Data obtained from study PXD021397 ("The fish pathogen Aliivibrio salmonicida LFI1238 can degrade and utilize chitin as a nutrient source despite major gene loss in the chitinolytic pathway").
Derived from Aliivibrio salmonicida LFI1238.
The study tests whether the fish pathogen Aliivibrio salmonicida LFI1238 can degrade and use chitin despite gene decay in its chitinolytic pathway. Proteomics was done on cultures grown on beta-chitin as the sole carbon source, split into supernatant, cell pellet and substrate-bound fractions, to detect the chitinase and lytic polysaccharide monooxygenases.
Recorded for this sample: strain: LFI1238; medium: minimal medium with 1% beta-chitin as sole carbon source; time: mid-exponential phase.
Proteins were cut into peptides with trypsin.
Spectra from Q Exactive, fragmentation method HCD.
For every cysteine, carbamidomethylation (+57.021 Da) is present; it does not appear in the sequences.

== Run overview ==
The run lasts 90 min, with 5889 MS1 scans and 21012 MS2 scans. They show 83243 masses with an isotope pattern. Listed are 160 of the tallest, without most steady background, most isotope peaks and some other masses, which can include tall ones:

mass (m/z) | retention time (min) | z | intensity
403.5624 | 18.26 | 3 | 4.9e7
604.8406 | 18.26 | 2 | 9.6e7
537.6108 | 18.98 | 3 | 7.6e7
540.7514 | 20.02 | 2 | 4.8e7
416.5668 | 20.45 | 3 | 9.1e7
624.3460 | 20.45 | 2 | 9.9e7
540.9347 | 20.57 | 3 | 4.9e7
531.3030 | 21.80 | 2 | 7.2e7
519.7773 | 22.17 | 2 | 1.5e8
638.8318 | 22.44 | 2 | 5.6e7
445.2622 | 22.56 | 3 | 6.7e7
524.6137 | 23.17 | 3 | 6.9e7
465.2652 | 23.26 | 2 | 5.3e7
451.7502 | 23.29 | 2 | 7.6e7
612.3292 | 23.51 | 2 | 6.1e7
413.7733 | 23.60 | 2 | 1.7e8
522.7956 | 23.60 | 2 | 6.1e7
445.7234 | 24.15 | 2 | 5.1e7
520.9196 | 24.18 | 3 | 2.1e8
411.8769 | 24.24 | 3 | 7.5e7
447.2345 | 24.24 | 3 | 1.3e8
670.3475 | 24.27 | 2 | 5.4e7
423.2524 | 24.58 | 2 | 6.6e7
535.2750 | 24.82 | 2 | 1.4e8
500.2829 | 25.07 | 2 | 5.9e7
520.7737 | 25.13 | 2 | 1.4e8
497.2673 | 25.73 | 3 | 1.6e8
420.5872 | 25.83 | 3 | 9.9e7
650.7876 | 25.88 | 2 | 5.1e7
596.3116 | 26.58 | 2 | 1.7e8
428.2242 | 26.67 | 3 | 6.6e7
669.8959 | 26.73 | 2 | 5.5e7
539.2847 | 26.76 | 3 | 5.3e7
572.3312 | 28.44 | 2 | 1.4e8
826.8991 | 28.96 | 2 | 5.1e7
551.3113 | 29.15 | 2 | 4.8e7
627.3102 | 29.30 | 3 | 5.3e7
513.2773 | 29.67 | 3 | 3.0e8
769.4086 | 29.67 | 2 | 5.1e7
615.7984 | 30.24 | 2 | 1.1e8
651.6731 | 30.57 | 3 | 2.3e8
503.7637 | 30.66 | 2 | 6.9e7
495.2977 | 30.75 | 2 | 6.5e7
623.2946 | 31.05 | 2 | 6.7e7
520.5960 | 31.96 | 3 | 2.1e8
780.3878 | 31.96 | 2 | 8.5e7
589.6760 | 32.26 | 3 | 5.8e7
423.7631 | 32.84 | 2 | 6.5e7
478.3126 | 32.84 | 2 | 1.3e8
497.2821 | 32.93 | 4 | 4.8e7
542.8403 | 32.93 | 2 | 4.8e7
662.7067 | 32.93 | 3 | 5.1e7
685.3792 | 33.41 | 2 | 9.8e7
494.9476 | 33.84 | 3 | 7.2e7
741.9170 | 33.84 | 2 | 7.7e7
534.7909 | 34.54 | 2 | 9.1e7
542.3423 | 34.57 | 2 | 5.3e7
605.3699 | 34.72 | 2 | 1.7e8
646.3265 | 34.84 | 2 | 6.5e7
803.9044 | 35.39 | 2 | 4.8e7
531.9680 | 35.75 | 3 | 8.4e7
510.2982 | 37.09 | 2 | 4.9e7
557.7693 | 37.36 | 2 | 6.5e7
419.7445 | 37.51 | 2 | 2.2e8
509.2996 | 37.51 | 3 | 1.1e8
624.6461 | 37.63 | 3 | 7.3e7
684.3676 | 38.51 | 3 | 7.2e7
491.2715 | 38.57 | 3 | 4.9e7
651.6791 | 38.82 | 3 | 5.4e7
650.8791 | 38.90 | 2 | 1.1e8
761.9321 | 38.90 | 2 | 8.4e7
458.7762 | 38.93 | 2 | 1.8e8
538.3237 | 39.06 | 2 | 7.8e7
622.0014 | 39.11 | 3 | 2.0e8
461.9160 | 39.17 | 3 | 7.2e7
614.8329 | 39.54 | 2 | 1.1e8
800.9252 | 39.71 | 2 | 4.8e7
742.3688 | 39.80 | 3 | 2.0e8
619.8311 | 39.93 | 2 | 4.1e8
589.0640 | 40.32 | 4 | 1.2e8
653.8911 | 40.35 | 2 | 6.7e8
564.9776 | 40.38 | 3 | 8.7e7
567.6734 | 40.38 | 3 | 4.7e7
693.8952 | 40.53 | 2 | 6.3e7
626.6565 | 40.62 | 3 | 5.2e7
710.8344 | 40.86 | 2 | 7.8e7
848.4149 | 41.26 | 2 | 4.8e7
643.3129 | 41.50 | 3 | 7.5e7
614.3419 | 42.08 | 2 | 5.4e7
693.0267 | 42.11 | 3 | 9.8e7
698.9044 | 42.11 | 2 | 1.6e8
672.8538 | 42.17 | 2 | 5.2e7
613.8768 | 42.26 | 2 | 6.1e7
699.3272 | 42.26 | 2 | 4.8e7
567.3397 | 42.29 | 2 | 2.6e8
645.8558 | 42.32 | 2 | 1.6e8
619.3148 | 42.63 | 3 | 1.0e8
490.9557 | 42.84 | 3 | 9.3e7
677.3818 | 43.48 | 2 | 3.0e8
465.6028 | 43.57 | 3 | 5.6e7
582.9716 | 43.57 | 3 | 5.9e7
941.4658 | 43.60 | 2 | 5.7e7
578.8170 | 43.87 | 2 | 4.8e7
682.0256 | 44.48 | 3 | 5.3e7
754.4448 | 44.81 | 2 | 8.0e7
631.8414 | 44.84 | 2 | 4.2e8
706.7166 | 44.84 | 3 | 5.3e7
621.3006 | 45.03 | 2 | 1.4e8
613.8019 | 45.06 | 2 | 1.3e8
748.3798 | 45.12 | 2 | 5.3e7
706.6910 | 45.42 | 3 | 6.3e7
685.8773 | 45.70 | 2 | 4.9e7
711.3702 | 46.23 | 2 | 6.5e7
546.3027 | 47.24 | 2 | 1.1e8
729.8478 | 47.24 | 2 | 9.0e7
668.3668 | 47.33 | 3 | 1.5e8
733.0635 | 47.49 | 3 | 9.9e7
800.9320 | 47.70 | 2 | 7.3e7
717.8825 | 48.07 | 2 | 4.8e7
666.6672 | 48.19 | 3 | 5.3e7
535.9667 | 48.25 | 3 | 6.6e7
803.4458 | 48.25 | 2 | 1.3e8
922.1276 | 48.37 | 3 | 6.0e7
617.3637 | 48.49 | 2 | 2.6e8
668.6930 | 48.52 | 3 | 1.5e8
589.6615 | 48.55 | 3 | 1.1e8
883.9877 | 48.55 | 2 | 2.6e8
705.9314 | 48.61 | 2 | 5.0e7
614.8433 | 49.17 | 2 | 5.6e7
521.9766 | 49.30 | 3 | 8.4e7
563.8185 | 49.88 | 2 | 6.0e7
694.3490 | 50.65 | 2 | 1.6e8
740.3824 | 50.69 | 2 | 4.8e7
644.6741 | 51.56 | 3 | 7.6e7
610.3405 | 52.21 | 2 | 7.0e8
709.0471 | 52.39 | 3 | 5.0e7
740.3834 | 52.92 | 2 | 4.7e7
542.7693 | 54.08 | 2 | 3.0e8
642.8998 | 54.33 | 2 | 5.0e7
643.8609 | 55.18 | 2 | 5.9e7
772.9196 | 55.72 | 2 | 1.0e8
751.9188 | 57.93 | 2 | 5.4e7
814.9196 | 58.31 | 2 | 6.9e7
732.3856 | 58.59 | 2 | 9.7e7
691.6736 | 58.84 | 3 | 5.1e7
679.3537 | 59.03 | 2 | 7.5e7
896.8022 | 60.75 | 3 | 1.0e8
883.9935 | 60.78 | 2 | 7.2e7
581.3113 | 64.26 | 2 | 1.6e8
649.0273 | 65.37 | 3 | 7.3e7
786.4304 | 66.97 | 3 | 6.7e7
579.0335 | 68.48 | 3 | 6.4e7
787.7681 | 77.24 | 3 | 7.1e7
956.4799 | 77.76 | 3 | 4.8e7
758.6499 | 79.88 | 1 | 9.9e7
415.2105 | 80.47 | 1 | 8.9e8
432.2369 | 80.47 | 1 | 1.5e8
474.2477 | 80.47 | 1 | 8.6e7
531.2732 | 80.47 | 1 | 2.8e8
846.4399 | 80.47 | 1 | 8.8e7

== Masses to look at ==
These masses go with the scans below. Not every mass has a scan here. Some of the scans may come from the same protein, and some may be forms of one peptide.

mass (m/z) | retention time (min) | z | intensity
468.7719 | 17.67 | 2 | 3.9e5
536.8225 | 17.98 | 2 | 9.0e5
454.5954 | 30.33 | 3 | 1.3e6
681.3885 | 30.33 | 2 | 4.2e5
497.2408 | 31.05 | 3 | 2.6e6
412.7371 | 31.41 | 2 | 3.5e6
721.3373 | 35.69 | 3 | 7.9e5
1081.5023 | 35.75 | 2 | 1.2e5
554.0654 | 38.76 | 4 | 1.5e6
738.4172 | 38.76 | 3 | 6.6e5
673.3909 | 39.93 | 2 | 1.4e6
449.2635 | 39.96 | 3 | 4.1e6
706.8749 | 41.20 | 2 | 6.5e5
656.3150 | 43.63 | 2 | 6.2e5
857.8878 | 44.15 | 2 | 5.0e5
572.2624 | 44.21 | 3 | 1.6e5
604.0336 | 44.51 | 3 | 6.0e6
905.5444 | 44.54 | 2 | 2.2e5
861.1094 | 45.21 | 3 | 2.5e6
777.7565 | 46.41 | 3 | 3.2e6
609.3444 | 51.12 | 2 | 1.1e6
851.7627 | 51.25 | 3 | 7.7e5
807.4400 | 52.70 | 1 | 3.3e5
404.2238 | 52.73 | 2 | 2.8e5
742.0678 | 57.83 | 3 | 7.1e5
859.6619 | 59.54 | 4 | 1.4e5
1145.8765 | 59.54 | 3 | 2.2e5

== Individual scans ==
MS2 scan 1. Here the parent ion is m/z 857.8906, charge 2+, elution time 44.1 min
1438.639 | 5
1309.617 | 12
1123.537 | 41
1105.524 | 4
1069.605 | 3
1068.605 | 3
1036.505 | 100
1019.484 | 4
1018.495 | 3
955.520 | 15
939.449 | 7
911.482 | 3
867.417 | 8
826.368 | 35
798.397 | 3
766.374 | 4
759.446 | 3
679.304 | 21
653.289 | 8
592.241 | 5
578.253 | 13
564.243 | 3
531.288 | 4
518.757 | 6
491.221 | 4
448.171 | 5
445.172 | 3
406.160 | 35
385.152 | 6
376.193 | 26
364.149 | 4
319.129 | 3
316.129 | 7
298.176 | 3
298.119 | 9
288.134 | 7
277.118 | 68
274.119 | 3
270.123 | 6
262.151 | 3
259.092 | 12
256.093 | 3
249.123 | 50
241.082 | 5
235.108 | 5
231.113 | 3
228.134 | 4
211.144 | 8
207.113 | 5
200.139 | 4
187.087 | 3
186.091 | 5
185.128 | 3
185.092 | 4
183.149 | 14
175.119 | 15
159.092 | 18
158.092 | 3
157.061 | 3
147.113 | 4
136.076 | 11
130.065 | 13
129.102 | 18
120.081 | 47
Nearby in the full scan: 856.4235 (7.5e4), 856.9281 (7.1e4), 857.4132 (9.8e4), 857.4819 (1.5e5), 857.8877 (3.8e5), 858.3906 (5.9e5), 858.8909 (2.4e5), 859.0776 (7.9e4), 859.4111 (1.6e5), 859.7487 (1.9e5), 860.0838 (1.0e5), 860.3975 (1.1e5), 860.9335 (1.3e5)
Matches:
1. FEEWSPIFTSDNSR (confidence 99%)
Ion assignments:
175.119: y1+
262.151: y2+
376.193: y3+
491.221: y4+
578.253: y5+
679.304: y6+
826.368: y7+
939.449: y8+
1036.505: y9+
518.757: y9++
1123.537: y10+
1309.617: y11+
277.118: b2+
406.160: b3+
592.241: b4+
158.092: y1-NH3+
1018.495: y9-H2O+
1019.484: y9-NH3+
1105.524: y10-H2O+
249.123: a2+
564.243: a4+
183.149: internal PI-CO
185.092: internal SP
211.144: internal PI
241.082: internal EE-H2O
259.092: internal EE
274.119: internal WS
288.134: internal EW-CO
298.119: internal EW-H2O
298.176: internal SPI
316.129: internal EW
445.172: internal EEW
120.081: Imm-F
159.092: Imm-W

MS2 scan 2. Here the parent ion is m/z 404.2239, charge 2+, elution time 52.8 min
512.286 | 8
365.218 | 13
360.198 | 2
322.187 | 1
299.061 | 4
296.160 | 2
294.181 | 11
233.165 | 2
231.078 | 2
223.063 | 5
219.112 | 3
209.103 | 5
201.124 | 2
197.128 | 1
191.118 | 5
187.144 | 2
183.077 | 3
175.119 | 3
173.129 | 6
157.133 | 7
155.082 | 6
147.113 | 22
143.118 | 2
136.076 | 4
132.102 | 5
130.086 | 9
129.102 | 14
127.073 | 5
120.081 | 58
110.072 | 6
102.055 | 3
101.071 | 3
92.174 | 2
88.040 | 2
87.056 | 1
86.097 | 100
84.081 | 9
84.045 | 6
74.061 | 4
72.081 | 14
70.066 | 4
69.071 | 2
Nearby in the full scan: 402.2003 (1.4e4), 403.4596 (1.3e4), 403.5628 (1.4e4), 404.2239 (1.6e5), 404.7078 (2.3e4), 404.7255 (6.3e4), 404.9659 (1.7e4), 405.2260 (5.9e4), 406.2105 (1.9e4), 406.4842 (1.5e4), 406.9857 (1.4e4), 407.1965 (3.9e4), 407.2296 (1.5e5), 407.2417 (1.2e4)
Matches:
1. (-17.03)-QALFAFK (confidence 99%)
Ion assignments:
147.113: y1+
294.181: y2+
365.218: y3+
512.286: y4+
183.077: b2+
296.160: b3+
129.102: y1-H2O+
130.086: y1-NH3+
84.045: a1+
155.082: a2+
191.118: internal FA-CO
219.112: internal FA
84.081: Imm-K-NH3
86.097: Imm-L/I
101.071: Imm-Q
120.081: Imm-F

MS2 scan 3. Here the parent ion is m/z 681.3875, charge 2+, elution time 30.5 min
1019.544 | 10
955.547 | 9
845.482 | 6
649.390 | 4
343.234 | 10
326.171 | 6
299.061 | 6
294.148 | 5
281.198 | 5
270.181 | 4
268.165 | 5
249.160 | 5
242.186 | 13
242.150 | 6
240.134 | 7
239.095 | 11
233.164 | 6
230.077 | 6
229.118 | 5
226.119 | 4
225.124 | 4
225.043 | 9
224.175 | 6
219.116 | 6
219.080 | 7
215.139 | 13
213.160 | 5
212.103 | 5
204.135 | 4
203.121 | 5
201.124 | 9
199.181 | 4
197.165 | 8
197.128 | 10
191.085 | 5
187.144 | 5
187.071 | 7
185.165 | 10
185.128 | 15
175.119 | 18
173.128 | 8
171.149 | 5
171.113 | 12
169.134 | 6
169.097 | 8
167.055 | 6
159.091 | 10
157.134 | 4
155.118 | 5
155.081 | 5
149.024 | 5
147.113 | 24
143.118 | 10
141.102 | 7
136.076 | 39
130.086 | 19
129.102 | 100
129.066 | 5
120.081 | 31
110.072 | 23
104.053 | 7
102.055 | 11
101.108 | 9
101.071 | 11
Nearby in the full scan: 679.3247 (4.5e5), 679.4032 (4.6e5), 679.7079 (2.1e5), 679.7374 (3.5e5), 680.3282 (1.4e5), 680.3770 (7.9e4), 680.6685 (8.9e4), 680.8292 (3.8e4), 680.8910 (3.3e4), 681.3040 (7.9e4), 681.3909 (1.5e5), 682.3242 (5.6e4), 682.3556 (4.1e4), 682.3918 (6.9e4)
Matches:
1. KLTPLDISSLM(+15.99)K (confidence 90%)
Ion assignments:
147.113: y1+
294.148: y2+
1019.544: y9+
242.186: b2+
343.234: b3+
955.547: b9+
129.102: y1-H2O+
130.086: y1-NH3+
224.175: b2-H2O+
101.108: a1+
649.390: prec-CH4SO++
104.053: Imm-M

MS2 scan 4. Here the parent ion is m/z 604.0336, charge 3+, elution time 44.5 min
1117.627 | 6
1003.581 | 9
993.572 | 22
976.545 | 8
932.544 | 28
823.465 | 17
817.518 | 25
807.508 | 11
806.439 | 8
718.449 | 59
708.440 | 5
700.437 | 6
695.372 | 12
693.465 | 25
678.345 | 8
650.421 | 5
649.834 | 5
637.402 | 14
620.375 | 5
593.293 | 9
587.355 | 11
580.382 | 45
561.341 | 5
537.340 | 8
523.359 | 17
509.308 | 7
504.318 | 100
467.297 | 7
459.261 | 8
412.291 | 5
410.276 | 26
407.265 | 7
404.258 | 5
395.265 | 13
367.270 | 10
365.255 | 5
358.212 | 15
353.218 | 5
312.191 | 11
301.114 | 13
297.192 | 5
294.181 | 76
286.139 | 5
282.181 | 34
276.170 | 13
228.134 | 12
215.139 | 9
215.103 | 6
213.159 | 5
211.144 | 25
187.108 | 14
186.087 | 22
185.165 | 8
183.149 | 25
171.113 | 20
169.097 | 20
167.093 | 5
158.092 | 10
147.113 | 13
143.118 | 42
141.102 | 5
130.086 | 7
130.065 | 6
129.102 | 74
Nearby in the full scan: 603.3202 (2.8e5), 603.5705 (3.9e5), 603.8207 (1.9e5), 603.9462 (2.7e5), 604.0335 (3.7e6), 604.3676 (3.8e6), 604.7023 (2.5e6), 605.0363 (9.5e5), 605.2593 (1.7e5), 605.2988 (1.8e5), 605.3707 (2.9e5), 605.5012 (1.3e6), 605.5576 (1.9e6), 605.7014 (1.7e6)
Matches:
1. AVKPALLNADVITPIFK (confidence 99%)
Ion assignments:
147.113: y1+
294.181: y2+
407.265: y3+
504.318: y4+
718.449: y6+
817.518: y7+
932.544: y8+
1003.581: y9+
1117.627: y10+
171.113: b2+
467.297: b5+
580.382: b6+
693.465: b7+
807.508: b8+
404.258: b8++
993.572: b10+
129.102: y1-H2O+
130.086: y1-NH3+
276.170: y2-H2O+
587.355: y5-H2O+
700.437: y6-H2O+
282.181: b3-NH3+
141.102: b3-H2O++
976.545: b10-NH3+
143.118: a2+
158.092: internal NA-CO
169.097: internal PA
183.149: internal PI-CO
185.165: internal VI-CO
186.087: internal NA
187.108: internal DV-CO
211.144: internal PI
213.159: internal VI
215.103: internal DV
215.139: internal IT
228.134: internal LN
286.139: internal ADV
297.192: internal KPA
301.114: internal NAD
312.191: internal ITP
358.212: internal PIF
395.265: internal PALL
410.276: internal KPAL
459.261: internal TPIF
509.308: internal PALLN

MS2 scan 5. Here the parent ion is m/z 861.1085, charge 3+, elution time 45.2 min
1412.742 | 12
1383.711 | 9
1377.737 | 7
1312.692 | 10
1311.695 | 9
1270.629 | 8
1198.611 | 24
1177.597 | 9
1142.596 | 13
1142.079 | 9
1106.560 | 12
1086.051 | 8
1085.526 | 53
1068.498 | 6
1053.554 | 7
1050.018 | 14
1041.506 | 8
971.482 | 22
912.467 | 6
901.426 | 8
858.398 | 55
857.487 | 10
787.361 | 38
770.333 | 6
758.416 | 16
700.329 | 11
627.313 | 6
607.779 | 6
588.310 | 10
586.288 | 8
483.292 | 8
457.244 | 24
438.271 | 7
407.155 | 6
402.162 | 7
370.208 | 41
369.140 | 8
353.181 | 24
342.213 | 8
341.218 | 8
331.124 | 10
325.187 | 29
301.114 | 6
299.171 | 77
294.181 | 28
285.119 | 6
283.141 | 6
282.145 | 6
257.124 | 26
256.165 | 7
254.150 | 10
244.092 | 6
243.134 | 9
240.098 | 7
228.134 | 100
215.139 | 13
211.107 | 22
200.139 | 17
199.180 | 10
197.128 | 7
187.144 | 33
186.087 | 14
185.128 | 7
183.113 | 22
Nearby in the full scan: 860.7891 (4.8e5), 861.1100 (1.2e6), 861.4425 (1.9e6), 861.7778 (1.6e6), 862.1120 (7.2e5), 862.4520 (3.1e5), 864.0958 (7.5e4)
Matches:
1. LNAAIEEQGDKTLINLASNEYFK (confidence 99%)
Ion assignments:
294.181: y2+
457.244: y3+
586.288: y4+
700.329: y5+
787.361: y6+
858.398: y7+
971.482: y8+
1085.526: y9+
1198.611: y10+
1311.695: y11+
1412.742: y12+
1050.018: y18++
1106.560: y19++
1142.079: y20++
1177.597: y21++
228.134: b2+
299.171: b3+
370.208: b4+
483.292: b5+
1270.629: b12+
1383.711: b13+
770.333: y6-NH3+
1068.498: y9-NH3+
912.467: y16-NH3++
1041.506: y18-NH3++
211.107: b2-NH3+
282.145: b3-NH3+
353.181: b4-NH3+
200.139: a2+
342.213: a4+
185.128: internal AI
186.087: internal NA
187.144: internal TL-CO
197.128: internal TL-H2O
215.139: internal TL
243.134: internal IE
244.092: internal NE
256.165: internal AAI
257.124: internal NAA
301.114: internal QGD
331.124: internal SNE
341.218: internal LIN
402.162: internal ASNE
407.155: internal NEY
1312.692: y11+ M+1

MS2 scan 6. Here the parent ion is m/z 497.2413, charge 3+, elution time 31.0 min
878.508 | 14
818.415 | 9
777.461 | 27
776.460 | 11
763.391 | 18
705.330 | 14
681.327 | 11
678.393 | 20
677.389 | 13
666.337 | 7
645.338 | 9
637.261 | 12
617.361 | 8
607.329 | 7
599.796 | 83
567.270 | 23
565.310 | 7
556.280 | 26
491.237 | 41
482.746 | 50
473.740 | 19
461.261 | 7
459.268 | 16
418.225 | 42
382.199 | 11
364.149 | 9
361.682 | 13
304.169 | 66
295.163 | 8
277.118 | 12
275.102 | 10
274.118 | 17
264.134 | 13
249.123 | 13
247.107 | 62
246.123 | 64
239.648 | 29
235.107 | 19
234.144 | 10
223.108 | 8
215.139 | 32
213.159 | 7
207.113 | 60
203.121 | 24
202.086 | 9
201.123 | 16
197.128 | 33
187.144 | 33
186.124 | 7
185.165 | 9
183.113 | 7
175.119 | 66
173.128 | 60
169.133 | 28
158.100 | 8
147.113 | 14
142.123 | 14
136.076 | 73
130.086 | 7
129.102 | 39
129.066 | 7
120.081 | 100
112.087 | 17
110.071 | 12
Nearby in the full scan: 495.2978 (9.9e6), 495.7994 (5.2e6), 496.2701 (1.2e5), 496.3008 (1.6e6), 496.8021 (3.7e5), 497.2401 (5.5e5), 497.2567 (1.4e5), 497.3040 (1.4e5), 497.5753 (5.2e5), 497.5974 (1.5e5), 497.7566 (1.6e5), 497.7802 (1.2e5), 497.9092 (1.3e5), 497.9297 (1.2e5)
Matches:
1. QYSFEIDEFRR (confidence 99%)
Ion assignments:
175.119: y1+
239.648: y3++
607.329: y4+
304.169: y4++
361.682: y5++
418.225: y6++
482.746: y7++
556.280: y8++
599.796: y9++
681.327: y10++
461.261: y3-NH3+
295.163: y4-H2O++
705.330: y5-NH3+
818.415: y6-NH3+
473.740: y7-H2O++
274.118: b2-H2O+
275.102: b2-NH3+
637.261: b5-H2O+
264.134: a2+
491.237: prec-H2O+++
207.113: internal SF-CO
235.107: internal SF
249.123: internal FE-CO
277.118: internal FE
364.149: internal SFE
112.087: Imm-R-NH3
120.081: Imm-F
136.076: Imm-Y

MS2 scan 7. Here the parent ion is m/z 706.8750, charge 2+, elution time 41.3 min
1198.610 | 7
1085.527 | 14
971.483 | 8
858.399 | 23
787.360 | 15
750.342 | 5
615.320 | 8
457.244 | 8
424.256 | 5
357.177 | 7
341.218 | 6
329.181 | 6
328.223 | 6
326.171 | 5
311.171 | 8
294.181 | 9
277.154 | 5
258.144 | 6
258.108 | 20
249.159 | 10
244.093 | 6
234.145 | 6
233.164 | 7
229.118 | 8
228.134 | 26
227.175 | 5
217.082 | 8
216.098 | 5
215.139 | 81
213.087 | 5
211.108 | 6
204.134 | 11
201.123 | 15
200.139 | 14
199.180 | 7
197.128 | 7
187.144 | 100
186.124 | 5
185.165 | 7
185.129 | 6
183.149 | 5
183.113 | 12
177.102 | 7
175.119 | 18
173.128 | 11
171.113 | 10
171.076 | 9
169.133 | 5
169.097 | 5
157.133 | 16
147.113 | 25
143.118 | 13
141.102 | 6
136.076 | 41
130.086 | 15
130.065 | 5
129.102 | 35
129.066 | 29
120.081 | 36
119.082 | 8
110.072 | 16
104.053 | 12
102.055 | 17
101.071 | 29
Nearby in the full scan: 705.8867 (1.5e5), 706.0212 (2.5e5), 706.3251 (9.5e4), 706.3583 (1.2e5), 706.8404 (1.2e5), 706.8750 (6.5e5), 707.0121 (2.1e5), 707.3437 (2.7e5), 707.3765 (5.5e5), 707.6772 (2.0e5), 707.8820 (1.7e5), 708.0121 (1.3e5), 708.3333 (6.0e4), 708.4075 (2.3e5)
Relative to scan 5, the neutral mass is about 1168.57 Da lighter. Recurring here: scan 5's y2+, y3+, y6+, y7+, y8+, y9+ and y10+. Shifted by that mass: scan 5's b13+ to 215.139 (b2+ here).
Matches:
1. TLINLASNEYFK (confidence 99%)
Ion assignments:
147.113: y1+
294.181: y2+
457.244: y3+
787.360: y6+
858.399: y7+
971.483: y8+
1085.527: y9+
1198.610: y10+
215.139: b2+
328.223: b3+
129.102: y1-H2O+
130.086: y1-NH3+
277.154: y2-NH3+
197.128: b2-H2O+
424.256: b4-H2O+
187.144: a2+
157.133: internal LA-CO
185.129: internal LA
199.180: internal LI-CO
200.139: internal IN-CO
216.098: internal NE-CO
227.175: internal LI
228.134: internal IN
244.093: internal NE
341.218: internal LIN
102.055: Imm-E
120.081: Imm-F
136.076: Imm-Y

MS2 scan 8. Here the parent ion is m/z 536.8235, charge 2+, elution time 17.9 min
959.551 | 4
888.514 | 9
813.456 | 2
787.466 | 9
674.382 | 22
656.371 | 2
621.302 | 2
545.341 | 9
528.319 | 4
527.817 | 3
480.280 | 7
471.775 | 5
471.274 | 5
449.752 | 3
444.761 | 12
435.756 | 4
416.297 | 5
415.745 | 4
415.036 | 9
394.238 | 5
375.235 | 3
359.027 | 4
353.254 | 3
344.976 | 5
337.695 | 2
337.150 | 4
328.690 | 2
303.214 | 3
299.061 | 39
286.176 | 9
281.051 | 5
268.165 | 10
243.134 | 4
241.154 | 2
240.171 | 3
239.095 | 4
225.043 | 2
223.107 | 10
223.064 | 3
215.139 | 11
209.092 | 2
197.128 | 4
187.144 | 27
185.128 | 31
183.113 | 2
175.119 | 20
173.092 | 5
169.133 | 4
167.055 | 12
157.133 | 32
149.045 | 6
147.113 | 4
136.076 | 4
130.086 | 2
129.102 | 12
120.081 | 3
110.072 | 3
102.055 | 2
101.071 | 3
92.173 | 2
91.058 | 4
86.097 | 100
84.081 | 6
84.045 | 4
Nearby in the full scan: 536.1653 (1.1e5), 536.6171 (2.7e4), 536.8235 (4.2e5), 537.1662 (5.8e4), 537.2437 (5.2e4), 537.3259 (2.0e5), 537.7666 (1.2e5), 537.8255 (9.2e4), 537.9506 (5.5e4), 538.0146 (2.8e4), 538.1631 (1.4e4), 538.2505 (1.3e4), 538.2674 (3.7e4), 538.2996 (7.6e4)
Matches:
1. IATIEELKR (confidence 99%)
Ion assignments:
175.119: y1+
303.214: y2+
416.297: y3+
545.341: y4+
674.382: y5+
337.695: y5++
787.466: y6+
394.238: y6++
888.514: y7+
444.761: y7++
959.551: y8+
480.280: y8++
185.128: b2+
286.176: b3+
656.371: y5-H2O+
328.690: y5-H2O++
435.756: y7-H2O++
471.274: y8-H2O++
268.165: b3-H2O+
157.133: a2+
527.817: prec-H2O++
173.092: internal AT
187.144: internal TI-CO
197.128: internal TI-H2O
215.139: internal TI
243.134: internal IE
84.045: Imm-E-H2O
84.081: Imm-K-NH3
86.097: Imm-L/I
102.055: Imm-E
471.775: y8-H2O++ M+1
528.319: prec-H2O++ M+1

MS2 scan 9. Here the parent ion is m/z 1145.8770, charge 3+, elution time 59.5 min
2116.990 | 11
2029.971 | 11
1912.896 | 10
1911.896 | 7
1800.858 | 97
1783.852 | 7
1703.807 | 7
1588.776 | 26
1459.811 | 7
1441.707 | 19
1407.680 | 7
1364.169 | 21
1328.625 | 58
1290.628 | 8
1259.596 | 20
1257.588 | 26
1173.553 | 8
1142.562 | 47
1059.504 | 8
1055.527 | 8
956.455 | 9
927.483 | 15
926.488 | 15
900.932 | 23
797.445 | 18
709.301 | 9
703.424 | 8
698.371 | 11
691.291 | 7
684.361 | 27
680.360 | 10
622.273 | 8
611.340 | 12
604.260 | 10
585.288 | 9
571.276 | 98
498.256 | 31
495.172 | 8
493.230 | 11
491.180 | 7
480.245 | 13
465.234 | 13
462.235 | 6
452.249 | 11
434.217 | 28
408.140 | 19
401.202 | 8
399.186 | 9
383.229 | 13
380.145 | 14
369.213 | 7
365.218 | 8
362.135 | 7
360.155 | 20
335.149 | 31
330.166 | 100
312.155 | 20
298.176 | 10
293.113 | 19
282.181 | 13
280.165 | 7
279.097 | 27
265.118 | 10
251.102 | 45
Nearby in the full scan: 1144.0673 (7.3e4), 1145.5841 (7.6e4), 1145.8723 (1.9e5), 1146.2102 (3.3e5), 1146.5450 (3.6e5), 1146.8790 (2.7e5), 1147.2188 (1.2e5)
Matches:
1. TLDYESPLATDLSTQPDFIADSEELIHVCR (confidence 99%)
Ion assignments:
335.149: y2+
434.217: y3+
571.276: y4+
684.361: y5+
797.445: y6+
926.488: y7+
1055.527: y8+
1142.562: y9+
1257.588: y10+
1328.625: y11+
1441.707: y12+
1588.776: y13+
1703.807: y14+
1800.858: y15+
900.932: y15++
2029.971: y17+
2116.990: y18+
1364.169: y24++
1407.680: y25++
330.166: b3+
493.230: b4+
622.273: b5+
709.301: b6+
1911.896: y16-NH3+
956.455: y16-NH3++
312.155: b3-H2O+
604.260: b5-H2O+
691.291: b6-H2O+
465.234: a4+
251.102: internal DY-CO
265.118: internal YE-CO
279.097: internal DY
280.165: internal SPL-H2O
282.181: internal PLA
293.113: internal YE
298.176: internal SPL
360.155: internal PDF
362.135: internal YES-H2O
369.213: internal SPLA
380.145: internal YES
383.229: internal PLAT
401.202: internal LATD
408.140: internal DYE
495.172: internal DYES
498.256: internal PLATD
611.340: internal PLATDL
927.483: y7+ M+1
1912.896: y16-NH3+ M+1

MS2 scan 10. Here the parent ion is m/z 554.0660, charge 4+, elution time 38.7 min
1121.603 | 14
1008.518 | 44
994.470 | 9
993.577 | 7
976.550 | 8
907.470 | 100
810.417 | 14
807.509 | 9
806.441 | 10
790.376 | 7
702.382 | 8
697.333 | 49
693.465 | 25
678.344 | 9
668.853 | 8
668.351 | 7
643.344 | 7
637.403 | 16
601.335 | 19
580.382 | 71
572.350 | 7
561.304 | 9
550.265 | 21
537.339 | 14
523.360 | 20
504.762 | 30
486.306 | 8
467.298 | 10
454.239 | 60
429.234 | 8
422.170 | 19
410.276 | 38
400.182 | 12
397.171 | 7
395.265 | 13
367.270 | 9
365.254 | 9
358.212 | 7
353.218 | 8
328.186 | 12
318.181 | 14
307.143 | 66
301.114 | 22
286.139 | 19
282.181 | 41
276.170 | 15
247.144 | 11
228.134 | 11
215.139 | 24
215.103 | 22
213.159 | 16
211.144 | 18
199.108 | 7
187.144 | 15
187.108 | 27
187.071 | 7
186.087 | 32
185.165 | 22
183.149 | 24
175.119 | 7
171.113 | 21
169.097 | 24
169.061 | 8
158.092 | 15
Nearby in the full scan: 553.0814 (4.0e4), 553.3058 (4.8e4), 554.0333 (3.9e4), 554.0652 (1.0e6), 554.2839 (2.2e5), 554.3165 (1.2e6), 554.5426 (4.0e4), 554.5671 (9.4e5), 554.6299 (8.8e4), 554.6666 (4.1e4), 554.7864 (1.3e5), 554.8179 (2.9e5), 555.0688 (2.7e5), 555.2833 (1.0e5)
Against scan 4, this peptide measures about 403.16 Da heavier. Shared peaks include that scan's b2+, b5+, b6+, b7+, b8+ and b10+. Shifted by that mass: scan 4's y1+ to 550.265 (y4+ here), y2+ to 697.333 (y5+ here), y3+ to 810.417 (y6+ here), y4+ to 907.470 (y7+ here), y6+ to 1121.603 (y9+ here).
Matches:
1. AVKPALLNADVITPIFKDCK (confidence 99%)
Ion assignments:
307.143: y2+
422.170: y3+
550.265: y4+
697.333: y5+
810.417: y6+
907.470: y7+
454.239: y7++
1008.518: y8+
504.762: y8++
1121.603: y9+
561.304: y9++
668.351: y11++
171.113: b2+
467.298: b5+
580.382: b6+
693.465: b7+
807.509: b8+
993.577: b10+
282.181: b3-NH3+
976.550: b10-NH3+
158.092: internal NA-CO
169.097: internal PA
183.149: internal PI-CO
185.165: internal VI-CO
186.087: internal NA
187.071: internal AD
187.108: internal DV-CO
187.144: internal IT-CO
199.108: internal TP
211.144: internal PI
213.159: internal VI
215.103: internal DV
215.139: internal IT
228.134: internal LN
276.170: internal FK
286.139: internal ADV
301.114: internal NAD
328.186: internal DVI
358.212: internal PIF
395.265: internal PALL
400.182: internal NADV
410.276: internal KPAL
429.234: internal DVIT
486.306: internal PIFK
601.335: internal PIFKD
668.853: y11++ M+1

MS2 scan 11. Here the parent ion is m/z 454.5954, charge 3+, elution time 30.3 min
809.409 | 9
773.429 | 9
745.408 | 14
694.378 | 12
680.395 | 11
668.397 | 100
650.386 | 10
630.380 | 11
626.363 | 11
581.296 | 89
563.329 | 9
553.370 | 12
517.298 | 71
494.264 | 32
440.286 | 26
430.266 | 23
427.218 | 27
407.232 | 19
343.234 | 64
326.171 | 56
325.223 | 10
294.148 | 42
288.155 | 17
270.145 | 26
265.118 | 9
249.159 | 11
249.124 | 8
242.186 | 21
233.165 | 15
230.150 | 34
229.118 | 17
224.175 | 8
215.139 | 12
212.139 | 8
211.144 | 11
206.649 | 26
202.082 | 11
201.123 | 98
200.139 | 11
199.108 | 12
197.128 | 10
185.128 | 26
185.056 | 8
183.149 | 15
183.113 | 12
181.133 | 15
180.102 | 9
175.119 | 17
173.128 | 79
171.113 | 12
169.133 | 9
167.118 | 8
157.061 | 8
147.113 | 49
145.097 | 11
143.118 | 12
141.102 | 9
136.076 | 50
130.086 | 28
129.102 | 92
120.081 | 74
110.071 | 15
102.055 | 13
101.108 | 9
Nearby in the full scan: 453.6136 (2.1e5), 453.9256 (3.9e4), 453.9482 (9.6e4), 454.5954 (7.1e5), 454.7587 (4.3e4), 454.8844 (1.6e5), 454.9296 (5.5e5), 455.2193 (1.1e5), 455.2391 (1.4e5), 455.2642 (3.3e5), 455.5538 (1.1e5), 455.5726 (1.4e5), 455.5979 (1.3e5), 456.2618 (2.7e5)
Same neutral mass as scan 3, at another charge and at about the same time. Shared peaks include that scan's b2+, b3+, y1+ and y2+.
Matches:
1. KLTPLDISSLM(+15.99)K (confidence 99%)
Ion assignments:
147.113: y1+
294.148: y2+
407.232: y3+
494.264: y4+
581.296: y5+
694.378: y6+
809.409: y7+
242.186: b2+
343.234: b3+
440.286: b4+
553.370: b5+
668.397: b6+
129.102: y1-H2O+
130.086: y1-NH3+
230.150: y2-CH4SO+
430.266: y4-CH4SO+
517.298: y5-CH4SO+
630.380: y6-CH4SO+
745.408: y7-CH4SO+
224.175: b2-H2O+
325.223: b3-H2O+
650.386: b6-H2O+
101.108: a1+
270.145: internal ISS-H2O
288.155: internal ISS
326.171: internal PLD
427.218: internal TPLD

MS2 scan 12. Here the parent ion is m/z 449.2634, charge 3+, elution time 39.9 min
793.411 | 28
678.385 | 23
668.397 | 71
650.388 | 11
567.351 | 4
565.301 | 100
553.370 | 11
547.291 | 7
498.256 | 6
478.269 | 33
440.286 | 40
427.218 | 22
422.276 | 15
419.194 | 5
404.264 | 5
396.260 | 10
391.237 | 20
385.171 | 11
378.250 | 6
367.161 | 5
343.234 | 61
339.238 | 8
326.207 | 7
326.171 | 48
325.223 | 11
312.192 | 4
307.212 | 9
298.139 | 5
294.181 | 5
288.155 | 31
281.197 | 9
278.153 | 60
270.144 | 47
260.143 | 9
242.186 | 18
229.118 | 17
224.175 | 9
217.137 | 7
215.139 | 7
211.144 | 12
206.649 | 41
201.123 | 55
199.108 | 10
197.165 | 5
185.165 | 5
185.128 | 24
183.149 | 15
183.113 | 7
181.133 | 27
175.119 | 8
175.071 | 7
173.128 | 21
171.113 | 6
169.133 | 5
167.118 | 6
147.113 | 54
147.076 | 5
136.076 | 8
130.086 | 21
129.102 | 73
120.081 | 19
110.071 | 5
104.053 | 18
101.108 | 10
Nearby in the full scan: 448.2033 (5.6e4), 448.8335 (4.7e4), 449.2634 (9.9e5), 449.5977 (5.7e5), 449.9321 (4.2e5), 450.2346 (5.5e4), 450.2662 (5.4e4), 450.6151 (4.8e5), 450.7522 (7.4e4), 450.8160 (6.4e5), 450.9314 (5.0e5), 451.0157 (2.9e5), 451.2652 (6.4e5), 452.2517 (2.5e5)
Relative to scan 3, the neutral mass is about 15.99 Da lighter. The peaks in common include that scan's b2+, b3+ and y1+. Moved by the same mass: scan 3's y2+ to 278.153.
Matches:
1. KLTPLDISSLMK (confidence 99%)
Ion assignments:
147.113: y1+
278.153: y2+
391.237: y3+
478.269: y4+
565.301: y5+
678.385: y6+
793.411: y7+
242.186: b2+
343.234: b3+
440.286: b4+
553.370: b5+
668.397: b6+
129.102: y1-H2O+
130.086: y1-NH3+
260.143: y2-H2O+
547.291: y5-H2O+
224.175: b2-H2O+
325.223: b3-H2O+
326.207: b3-NH3+
422.276: b4-H2O+
650.388: b6-H2O+
101.108: a1+
147.076: internal SS-CO
171.113: internal TP-CO
173.128: internal IS-CO
175.071: internal SS
183.113: internal IS-H2O
183.149: internal PL-CO
199.108: internal TP
201.123: internal IS
211.144: internal PL
215.139: internal LT
229.118: internal LD
270.144: internal ISS-H2O
288.155: internal ISS
294.181: internal LTP-H2O
312.192: internal LTP
326.171: internal PLD
419.194: internal SSLM
427.218: internal TPLD
104.053: Imm-M

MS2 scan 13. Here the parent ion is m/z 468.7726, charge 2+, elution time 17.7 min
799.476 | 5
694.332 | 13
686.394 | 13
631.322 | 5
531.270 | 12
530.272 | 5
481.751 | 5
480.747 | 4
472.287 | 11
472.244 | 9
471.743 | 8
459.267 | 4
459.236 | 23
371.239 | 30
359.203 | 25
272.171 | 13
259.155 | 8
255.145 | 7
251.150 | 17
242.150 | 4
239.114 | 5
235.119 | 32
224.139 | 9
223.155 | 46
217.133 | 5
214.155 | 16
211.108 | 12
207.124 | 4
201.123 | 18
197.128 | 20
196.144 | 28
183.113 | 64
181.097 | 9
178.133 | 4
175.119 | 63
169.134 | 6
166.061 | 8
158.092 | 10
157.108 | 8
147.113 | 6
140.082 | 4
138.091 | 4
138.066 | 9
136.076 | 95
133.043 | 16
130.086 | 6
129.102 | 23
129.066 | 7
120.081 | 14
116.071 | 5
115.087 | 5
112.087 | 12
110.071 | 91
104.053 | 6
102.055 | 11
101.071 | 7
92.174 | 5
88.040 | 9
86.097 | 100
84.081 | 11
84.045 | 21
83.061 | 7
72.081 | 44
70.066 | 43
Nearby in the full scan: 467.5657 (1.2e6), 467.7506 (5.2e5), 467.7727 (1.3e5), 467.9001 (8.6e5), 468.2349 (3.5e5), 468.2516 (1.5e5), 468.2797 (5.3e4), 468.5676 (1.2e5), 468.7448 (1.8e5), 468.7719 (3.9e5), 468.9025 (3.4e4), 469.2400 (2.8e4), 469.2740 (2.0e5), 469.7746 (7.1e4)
Matches:
1. HINLLGNR (confidence 99%)
Ion assignments:
175.119: y1+
459.267: y4+
686.394: y6+
799.476: y7+
251.150: b2+
157.108: y1-H2O+
158.092: y1-NH3+
223.155: a2+
86.097: Imm-L/I
110.071: Imm-H
112.087: Imm-R-NH3

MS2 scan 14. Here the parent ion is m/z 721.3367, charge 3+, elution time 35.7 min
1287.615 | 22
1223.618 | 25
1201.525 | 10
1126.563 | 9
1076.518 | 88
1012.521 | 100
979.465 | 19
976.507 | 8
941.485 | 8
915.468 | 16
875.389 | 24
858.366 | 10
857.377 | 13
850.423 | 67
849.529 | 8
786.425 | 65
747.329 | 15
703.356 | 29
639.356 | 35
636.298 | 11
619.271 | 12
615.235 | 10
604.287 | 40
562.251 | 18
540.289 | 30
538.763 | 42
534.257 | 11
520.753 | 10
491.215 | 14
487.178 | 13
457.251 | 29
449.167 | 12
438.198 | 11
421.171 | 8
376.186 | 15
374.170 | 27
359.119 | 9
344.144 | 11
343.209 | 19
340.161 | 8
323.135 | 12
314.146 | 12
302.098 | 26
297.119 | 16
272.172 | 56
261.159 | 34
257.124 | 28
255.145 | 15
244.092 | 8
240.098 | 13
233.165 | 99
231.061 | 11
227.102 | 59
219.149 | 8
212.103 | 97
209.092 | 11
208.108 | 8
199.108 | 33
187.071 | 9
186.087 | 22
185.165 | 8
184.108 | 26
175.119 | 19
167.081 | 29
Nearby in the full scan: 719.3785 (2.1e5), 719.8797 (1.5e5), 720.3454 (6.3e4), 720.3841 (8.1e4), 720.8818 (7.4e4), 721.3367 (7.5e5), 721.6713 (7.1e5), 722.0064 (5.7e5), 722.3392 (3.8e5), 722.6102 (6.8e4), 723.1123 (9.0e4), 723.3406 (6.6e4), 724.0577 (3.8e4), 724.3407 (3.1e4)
Matches:
1. FLDDAGQQPNPEFVM(+15.99)NAPR (confidence 99%)
Ion assignments:
175.119: y1+
272.172: y2+
343.209: y3+
457.251: y4+
604.287: y5+
703.356: y6+
850.423: y7+
979.465: y8+
1076.518: y9+
538.763: y9++
1287.615: y11+
261.159: b2+
376.186: b3+
491.215: b4+
562.251: b5+
619.271: b6+
747.329: b7+
875.389: b8+
255.145: y2-NH3+
540.289: y5-CH4SO+
639.356: y6-CH4SO+
786.425: y7-CH4SO+
915.468: y8-CH4SO+
1012.521: y9-CH4SO+
1126.563: y10-CH4SO+
1223.618: y11-CH4SO+
857.377: b8-H2O+
858.366: b8-NH3+
233.165: a2+
534.257: a5+
184.108: internal PN-CO
186.087: internal GQ
187.071: internal DA
199.108: internal PE-CO
209.092: internal PE-H2O
212.103: internal PN
227.102: internal PE
231.061: internal DD
244.092: internal DAG
257.124: internal QQ
302.098: internal DDA
314.146: internal GQQ
340.161: internal QPN
344.144: internal LDD
359.119: internal DDAG
374.170: internal PEF
438.198: internal PNPE

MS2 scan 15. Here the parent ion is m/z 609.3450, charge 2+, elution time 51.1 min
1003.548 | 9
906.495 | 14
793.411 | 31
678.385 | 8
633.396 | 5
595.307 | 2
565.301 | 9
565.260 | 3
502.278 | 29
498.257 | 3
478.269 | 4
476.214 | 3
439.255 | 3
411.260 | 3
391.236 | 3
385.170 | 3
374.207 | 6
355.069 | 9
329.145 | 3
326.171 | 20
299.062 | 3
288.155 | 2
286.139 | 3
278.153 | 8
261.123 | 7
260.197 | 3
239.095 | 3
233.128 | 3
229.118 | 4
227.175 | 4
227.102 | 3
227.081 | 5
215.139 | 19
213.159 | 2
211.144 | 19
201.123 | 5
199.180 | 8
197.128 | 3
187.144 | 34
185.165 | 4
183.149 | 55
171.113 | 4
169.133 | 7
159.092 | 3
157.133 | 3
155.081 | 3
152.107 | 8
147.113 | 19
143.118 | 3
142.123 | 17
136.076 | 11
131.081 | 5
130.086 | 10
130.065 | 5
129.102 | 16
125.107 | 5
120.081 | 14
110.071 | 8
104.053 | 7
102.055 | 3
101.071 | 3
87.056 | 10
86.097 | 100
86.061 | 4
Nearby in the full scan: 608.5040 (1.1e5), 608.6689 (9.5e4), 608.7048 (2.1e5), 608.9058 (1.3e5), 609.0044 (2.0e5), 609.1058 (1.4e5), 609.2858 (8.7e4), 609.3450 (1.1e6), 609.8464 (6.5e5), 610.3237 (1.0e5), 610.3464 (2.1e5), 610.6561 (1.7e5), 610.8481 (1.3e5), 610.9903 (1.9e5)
Relative to scan 12, the neutral mass is about 128.09 Da lighter. Shared peaks include that scan's y1+, y2+, y3+, y4+, y5+, y6+ and y7+. Moved by the same mass: scan 12's b3+ to 215.139 (b2+ here).
Matches:
1. LTPLDISSLMK (confidence 99%)
Ion assignments:
147.113: y1+
278.153: y2+
391.236: y3+
478.269: y4+
565.301: y5+
678.385: y6+
793.411: y7+
906.495: y8+
1003.548: y9+
502.278: y9++
215.139: b2+
129.102: y1-H2O+
130.086: y1-NH3+
261.123: y2-NH3+
374.207: y3-NH3+
197.128: b2-H2O+
187.144: a2+
183.149: internal PL-CO
201.123: internal IS
211.144: internal PL
229.118: internal LD
288.155: internal ISS
326.171: internal PLD
439.255: internal PLDI
86.097: Imm-L/I
104.053: Imm-M

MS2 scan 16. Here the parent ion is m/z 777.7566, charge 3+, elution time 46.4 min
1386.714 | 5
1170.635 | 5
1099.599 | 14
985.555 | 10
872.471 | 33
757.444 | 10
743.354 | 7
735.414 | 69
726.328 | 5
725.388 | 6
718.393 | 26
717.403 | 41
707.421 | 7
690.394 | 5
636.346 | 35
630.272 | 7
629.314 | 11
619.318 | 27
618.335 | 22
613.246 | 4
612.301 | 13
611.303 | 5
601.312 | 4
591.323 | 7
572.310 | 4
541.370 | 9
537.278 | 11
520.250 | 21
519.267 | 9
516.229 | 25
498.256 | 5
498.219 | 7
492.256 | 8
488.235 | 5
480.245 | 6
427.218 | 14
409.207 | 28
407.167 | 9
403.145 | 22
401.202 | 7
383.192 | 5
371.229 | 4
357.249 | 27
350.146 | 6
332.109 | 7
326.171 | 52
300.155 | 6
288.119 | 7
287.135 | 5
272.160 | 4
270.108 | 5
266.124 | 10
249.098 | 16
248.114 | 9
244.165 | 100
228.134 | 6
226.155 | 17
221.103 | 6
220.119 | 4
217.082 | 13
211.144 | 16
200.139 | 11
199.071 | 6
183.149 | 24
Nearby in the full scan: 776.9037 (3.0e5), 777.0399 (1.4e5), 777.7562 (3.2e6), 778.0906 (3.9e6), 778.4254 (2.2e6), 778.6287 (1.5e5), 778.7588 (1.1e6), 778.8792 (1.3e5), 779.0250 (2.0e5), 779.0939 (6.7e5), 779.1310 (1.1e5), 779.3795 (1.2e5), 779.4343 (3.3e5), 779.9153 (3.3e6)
Matches:
1. QHTGLVVPLDTANIDTDAIIPK (confidence 99%)
Ion assignments:
244.165: y2+
357.249: y3+
541.370: y5+
757.444: y7+
872.471: y8+
985.555: y9+
1099.599: y10+
1170.635: y11+
1386.714: y13+
266.124: b2+
537.278: b5+
636.346: b6+
735.414: b7+
226.155: y2-H2O+
248.114: b2-H2O+
249.098: b2-NH3+
350.146: b3-NH3+
407.167: b4-NH3+
519.267: b5-H2O+
520.250: b5-NH3+
618.335: b6-H2O+
619.318: b6-NH3+
717.403: b7-H2O+
718.393: b7-NH3+
572.310: b11-H2O++
707.421: a7+
183.149: internal PL-CO
199.071: internal DT-H2O
200.139: internal NI-CO
211.144: internal PL
217.082: internal DT
228.134: internal NI
270.108: internal DTA-H2O
272.160: internal TGL
287.135: internal TAN
288.119: internal DTA
300.155: internal DAI
326.171: internal PLD
332.109: internal DTD
371.229: internal TGLV
401.202: internal LDTA
403.145: internal DTDA
427.218: internal PLDT
498.256: internal PLDTA
612.301: internal PLDTAN

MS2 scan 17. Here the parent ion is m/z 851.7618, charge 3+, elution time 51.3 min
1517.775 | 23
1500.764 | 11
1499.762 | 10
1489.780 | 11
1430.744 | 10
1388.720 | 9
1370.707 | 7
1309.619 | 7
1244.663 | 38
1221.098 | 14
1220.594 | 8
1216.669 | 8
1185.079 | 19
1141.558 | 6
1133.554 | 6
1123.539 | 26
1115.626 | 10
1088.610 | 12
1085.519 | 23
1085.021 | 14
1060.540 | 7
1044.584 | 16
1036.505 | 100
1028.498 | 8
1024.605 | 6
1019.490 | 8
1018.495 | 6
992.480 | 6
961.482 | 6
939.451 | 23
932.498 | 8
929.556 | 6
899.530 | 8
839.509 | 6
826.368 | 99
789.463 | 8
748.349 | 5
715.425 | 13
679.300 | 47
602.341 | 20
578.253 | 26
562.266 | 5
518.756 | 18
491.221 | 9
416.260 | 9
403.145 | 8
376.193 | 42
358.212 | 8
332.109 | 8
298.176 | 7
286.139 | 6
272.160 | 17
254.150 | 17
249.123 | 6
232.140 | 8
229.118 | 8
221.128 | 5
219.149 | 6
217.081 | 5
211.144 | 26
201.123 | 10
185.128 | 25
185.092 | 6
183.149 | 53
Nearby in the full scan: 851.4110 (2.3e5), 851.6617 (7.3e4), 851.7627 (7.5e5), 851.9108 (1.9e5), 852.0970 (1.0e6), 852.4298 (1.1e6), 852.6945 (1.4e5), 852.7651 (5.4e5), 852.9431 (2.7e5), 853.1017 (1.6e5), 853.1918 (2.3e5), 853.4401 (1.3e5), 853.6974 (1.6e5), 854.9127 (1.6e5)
Compared with scan 1, the neutral mass is about 838.50 Da heavier. Shared peaks include that scan's y5+, y6+, y7+, y8+, y9+, y9++, y10+ and y11+. Moved by the same mass: that scan's b2+ to 1115.626 (b10+ here), b3+ to 1244.663 (b11+ here), b4+ to 1430.744 (b12+ here).
Matches:
1. IASLNAIRFEEWSPIFTSDNSR (confidence 99%)
Ion assignments:
376.193: y3+
491.221: y4+
578.253: y5+
679.300: y6+
826.368: y7+
939.451: y8+
1036.505: y9+
518.756: y9++
1123.539: y10+
1309.619: y11+
992.480: y16++
1085.021: y18++
1141.558: y19++
1185.079: y20++
1220.594: y21++
185.128: b2+
272.160: b3+
839.509: b8+
1115.626: b10+
1244.663: b11+
1430.744: b12+
1517.775: b13+
1018.495: y9-H2O+
254.150: b3-H2O+
1499.762: b13-H2O+
1216.669: a11+
1489.780: a13+
183.149: internal PI-CO
185.092: internal SP
201.123: internal SL
211.144: internal PI
221.128: internal FT-CO
249.123: internal FT
298.176: internal SPI
358.212: internal PIF
562.266: internal RFEE
1019.490: y9-H2O+ M+1
1085.519: y18++ M+1
1221.098: y21++ M+1
1500.764: b13-H2O+ M+1

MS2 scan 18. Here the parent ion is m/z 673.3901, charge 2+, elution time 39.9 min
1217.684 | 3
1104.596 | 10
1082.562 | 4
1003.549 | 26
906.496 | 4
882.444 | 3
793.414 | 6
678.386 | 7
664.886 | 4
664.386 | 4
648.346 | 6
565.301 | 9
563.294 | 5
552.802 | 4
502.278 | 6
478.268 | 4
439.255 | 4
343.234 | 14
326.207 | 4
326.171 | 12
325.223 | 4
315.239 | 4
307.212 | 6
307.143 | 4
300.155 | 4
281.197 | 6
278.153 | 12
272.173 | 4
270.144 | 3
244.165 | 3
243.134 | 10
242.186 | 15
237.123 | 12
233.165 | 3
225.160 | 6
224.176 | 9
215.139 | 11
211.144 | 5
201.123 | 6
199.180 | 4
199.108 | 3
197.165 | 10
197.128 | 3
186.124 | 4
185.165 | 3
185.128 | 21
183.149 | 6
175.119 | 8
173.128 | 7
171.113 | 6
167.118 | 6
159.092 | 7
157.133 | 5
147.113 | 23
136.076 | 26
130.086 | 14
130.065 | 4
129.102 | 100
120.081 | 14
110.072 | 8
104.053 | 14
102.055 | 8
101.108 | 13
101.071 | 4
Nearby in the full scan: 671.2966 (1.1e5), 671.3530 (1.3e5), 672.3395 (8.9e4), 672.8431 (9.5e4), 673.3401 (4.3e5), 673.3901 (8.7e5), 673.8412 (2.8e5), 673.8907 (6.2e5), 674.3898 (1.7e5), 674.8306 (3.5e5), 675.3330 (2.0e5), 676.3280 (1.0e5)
Same neutral mass as scan 12, at another charge and at about the same time. Recurring here: that scan's b2+, b3+, y1+, y2+, y4+, y5+, y6+ and y7+.
Matches:
1. KLTPLDISSLMK (confidence 99%)
Ion assignments:
147.113: y1+
278.153: y2+
478.268: y4+
565.301: y5+
678.386: y6+
793.414: y7+
906.496: y8+
1003.549: y9+
502.278: y9++
1104.596: y10+
552.802: y10++
1217.684: y11+
242.186: b2+
343.234: b3+
129.102: y1-H2O+
130.086: y1-NH3+
224.176: b2-H2O+
225.160: b2-NH3+
325.223: b3-H2O+
326.207: b3-NH3+
101.108: a1+
315.239: a3+
664.386: prec-H2O++
326.171: internal PLD
439.255: internal PLDI
104.053: Imm-M
664.886: prec-H2O++ M+1

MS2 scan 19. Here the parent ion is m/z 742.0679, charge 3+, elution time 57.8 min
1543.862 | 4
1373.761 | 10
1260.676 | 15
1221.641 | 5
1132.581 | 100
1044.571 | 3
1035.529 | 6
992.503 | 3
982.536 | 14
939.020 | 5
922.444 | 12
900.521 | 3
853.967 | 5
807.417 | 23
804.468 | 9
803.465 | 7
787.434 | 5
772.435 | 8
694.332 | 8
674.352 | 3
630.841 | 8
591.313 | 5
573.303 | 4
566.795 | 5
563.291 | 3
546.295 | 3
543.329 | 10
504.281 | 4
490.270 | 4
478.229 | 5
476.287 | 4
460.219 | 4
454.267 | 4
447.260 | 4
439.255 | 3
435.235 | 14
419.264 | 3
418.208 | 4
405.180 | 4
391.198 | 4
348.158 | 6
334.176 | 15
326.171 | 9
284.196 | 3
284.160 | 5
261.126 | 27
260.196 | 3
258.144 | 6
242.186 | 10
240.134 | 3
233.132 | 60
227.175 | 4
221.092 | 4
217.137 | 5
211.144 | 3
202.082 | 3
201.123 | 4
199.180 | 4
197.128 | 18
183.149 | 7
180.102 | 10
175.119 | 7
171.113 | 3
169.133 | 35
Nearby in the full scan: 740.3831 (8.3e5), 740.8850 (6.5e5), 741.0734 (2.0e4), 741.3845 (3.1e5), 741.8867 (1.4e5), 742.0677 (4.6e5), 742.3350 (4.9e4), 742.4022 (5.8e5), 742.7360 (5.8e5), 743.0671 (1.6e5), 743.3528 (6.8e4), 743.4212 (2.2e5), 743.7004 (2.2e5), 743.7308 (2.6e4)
Matches:
1. M(+15.99)LSGLYGLLKPLDLMQPYR (confidence 99%)
Ion assignments:
175.119: y1+
435.235: y3+
563.291: y4+
694.332: y5+
807.417: y6+
922.444: y7+
1035.529: y8+
1132.581: y9+
566.795: y9++
1260.676: y10+
630.841: y10++
1373.761: y11+
1543.862: y13+
772.435: y13++
853.967: y14++
939.020: y16++
982.536: y17++
261.126: b2+
348.158: b3+
405.180: b4+
418.208: y3-NH3+
197.128: b2-CH4SO+
284.160: b3-CH4SO+
454.267: b5-CH4SO+
674.352: b7-CH4SO+
787.434: b8-CH4SO+
900.521: b9-CH4SO+
233.132: a2+
171.113: internal GL
183.149: internal PL-CO
199.180: internal LL-CO
201.123: internal LS
211.144: internal PL
221.092: internal YG
227.175: internal LL
240.134: internal LSG-H2O
242.186: internal LK
258.144: internal LSG
284.196: internal GLL
326.171: internal PLD
334.176: internal GLY
391.198: internal GLYG
439.255: internal PLDL
447.260: internal LYGL

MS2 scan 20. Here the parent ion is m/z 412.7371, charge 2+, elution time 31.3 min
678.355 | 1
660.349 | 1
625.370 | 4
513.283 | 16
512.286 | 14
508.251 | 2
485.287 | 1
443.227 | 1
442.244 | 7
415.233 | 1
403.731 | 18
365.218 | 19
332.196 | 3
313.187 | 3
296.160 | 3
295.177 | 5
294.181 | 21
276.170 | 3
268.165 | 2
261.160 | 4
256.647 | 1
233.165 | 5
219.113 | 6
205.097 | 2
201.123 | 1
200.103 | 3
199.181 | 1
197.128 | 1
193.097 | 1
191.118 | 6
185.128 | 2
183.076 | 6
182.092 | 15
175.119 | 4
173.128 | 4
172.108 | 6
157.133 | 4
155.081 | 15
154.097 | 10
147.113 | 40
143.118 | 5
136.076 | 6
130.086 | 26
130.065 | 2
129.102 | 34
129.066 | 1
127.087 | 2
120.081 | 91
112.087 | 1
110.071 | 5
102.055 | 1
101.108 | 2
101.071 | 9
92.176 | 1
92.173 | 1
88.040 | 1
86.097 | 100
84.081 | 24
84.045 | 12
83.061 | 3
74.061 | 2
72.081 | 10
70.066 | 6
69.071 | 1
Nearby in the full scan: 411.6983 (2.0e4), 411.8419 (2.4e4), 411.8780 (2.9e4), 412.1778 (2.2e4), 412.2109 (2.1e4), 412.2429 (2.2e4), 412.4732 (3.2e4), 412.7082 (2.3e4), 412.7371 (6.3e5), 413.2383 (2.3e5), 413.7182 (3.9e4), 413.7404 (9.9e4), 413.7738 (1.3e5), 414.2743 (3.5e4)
Compared with scan 2, the neutral mass is about 17.03 Da heavier. The peaks in common include that scan's y1+, y2+, y3+ and y4+. Moved by the same mass: scan 2's b2+ to 200.103, b3+ to 313.187.
Matches:
1. QALFAFK (confidence 99%)
Ion assignments:
147.113: y1+
294.181: y2+
365.218: y3+
512.286: y4+
256.647: y4++
625.370: y5+
200.103: b2+
313.187: b3+
678.355: b6+
129.102: y1-H2O+
130.086: y1-NH3+
276.170: y2-H2O+
182.092: b2-H2O+
183.076: b2-NH3+
295.177: b3-H2O+
296.160: b3-NH3+
442.244: b4-H2O+
443.227: b4-NH3+
513.283: b5-H2O+
660.349: b6-H2O+
101.071: a1+
172.108: a2+
403.731: prec-H2O++
157.133: internal AL-CO
185.128: internal AL
191.118: internal FA-CO
219.113: internal FA
233.165: internal LF-CO
261.160: internal LF
332.196: internal ALF
84.045: Imm-Q-NH3
84.081: Imm-K-NH3
86.097: Imm-L/I
101.108: Imm-K
120.081: Imm-F

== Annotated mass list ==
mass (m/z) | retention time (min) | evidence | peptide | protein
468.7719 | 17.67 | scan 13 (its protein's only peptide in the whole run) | HINLLGNR | rpoN (rests on one peptide)
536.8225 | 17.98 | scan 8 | IATIEELKR | VSAL_I2547
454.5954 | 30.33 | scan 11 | KLTPLDISSLM(+15.99)K | VSAL_I2547
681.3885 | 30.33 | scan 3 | KLTPLDISSLM(+15.99)K | VSAL_I2547
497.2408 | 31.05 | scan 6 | QYSFEIDEFRR | leuD
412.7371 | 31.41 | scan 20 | QALFAFK | VSAL_I2547
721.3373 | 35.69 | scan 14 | FLDDAGQQPNPEFVM(+15.99)NAPR | leuD
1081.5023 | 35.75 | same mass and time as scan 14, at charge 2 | FLDDAGQQPNPEFVM(+15.99)NAPR | leuD
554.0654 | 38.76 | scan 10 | AVKPALLNADVITPIFKDCK | VSAL_I2547
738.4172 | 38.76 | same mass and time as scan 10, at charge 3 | AVKPALLNADVITPIFKDCK | VSAL_I2547
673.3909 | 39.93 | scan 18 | KLTPLDISSLMK | VSAL_I2547
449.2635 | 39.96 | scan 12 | KLTPLDISSLMK | VSAL_I2547
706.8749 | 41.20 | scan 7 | TLINLASNEYFK | VSAL_I2547
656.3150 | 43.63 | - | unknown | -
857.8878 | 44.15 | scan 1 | FEEWSPIFTSDNSR | VSAL_I2547
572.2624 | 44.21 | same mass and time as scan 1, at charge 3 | FEEWSPIFTSDNSR | VSAL_I2547
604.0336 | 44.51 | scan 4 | AVKPALLNADVITPIFK | VSAL_I2547
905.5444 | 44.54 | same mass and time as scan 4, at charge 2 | AVKPALLNADVITPIFK | VSAL_I2547
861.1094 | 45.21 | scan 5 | LNAAIEEQGDKTLINLASNEYFK | VSAL_I2547
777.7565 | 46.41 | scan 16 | QHTGLVVPLDTANIDTDAIIPK | leuD
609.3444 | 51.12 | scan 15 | LTPLDISSLMK | VSAL_I2547
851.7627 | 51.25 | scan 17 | IASLNAIRFEEWSPIFTSDNSR | VSAL_I2547
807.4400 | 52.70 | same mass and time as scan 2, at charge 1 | (-17.03)-QALFAFK | VSAL_I2547
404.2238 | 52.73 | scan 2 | (-17.03)-QALFAFK | VSAL_I2547
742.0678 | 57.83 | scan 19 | M(+15.99)LSGLYGLLKPLDLMQPYR | VSAL_I2547
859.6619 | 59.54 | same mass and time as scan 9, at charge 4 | TLDYESPLATDLSTQPDFIADSEELIHVCR | VSAL_I2547
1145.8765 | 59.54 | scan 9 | TLDYESPLATDLSTQPDFIADSEELIHVCR | VSAL_I2547

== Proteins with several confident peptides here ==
- Scans 1, 2, 3, 4, 5, 7, 8, 9, 10, 11, 12, 15, 17, 18, 19 and 20: 12 peptides of UPF0246 protein VSAL_I2547 (VSAL_I2547, B6EKX9). These scans cover residues 10-51, 56-84, 110-128, 155-197 and 224-232 of its 259 residues.
- Scans 6, 14 and 16: 3 peptides of 3-isopropylmalate dehydratase small subunit (leuD, B6ELJ7). These scans cover residues 6-27, 48-66 and 158-168 of its 200 residues.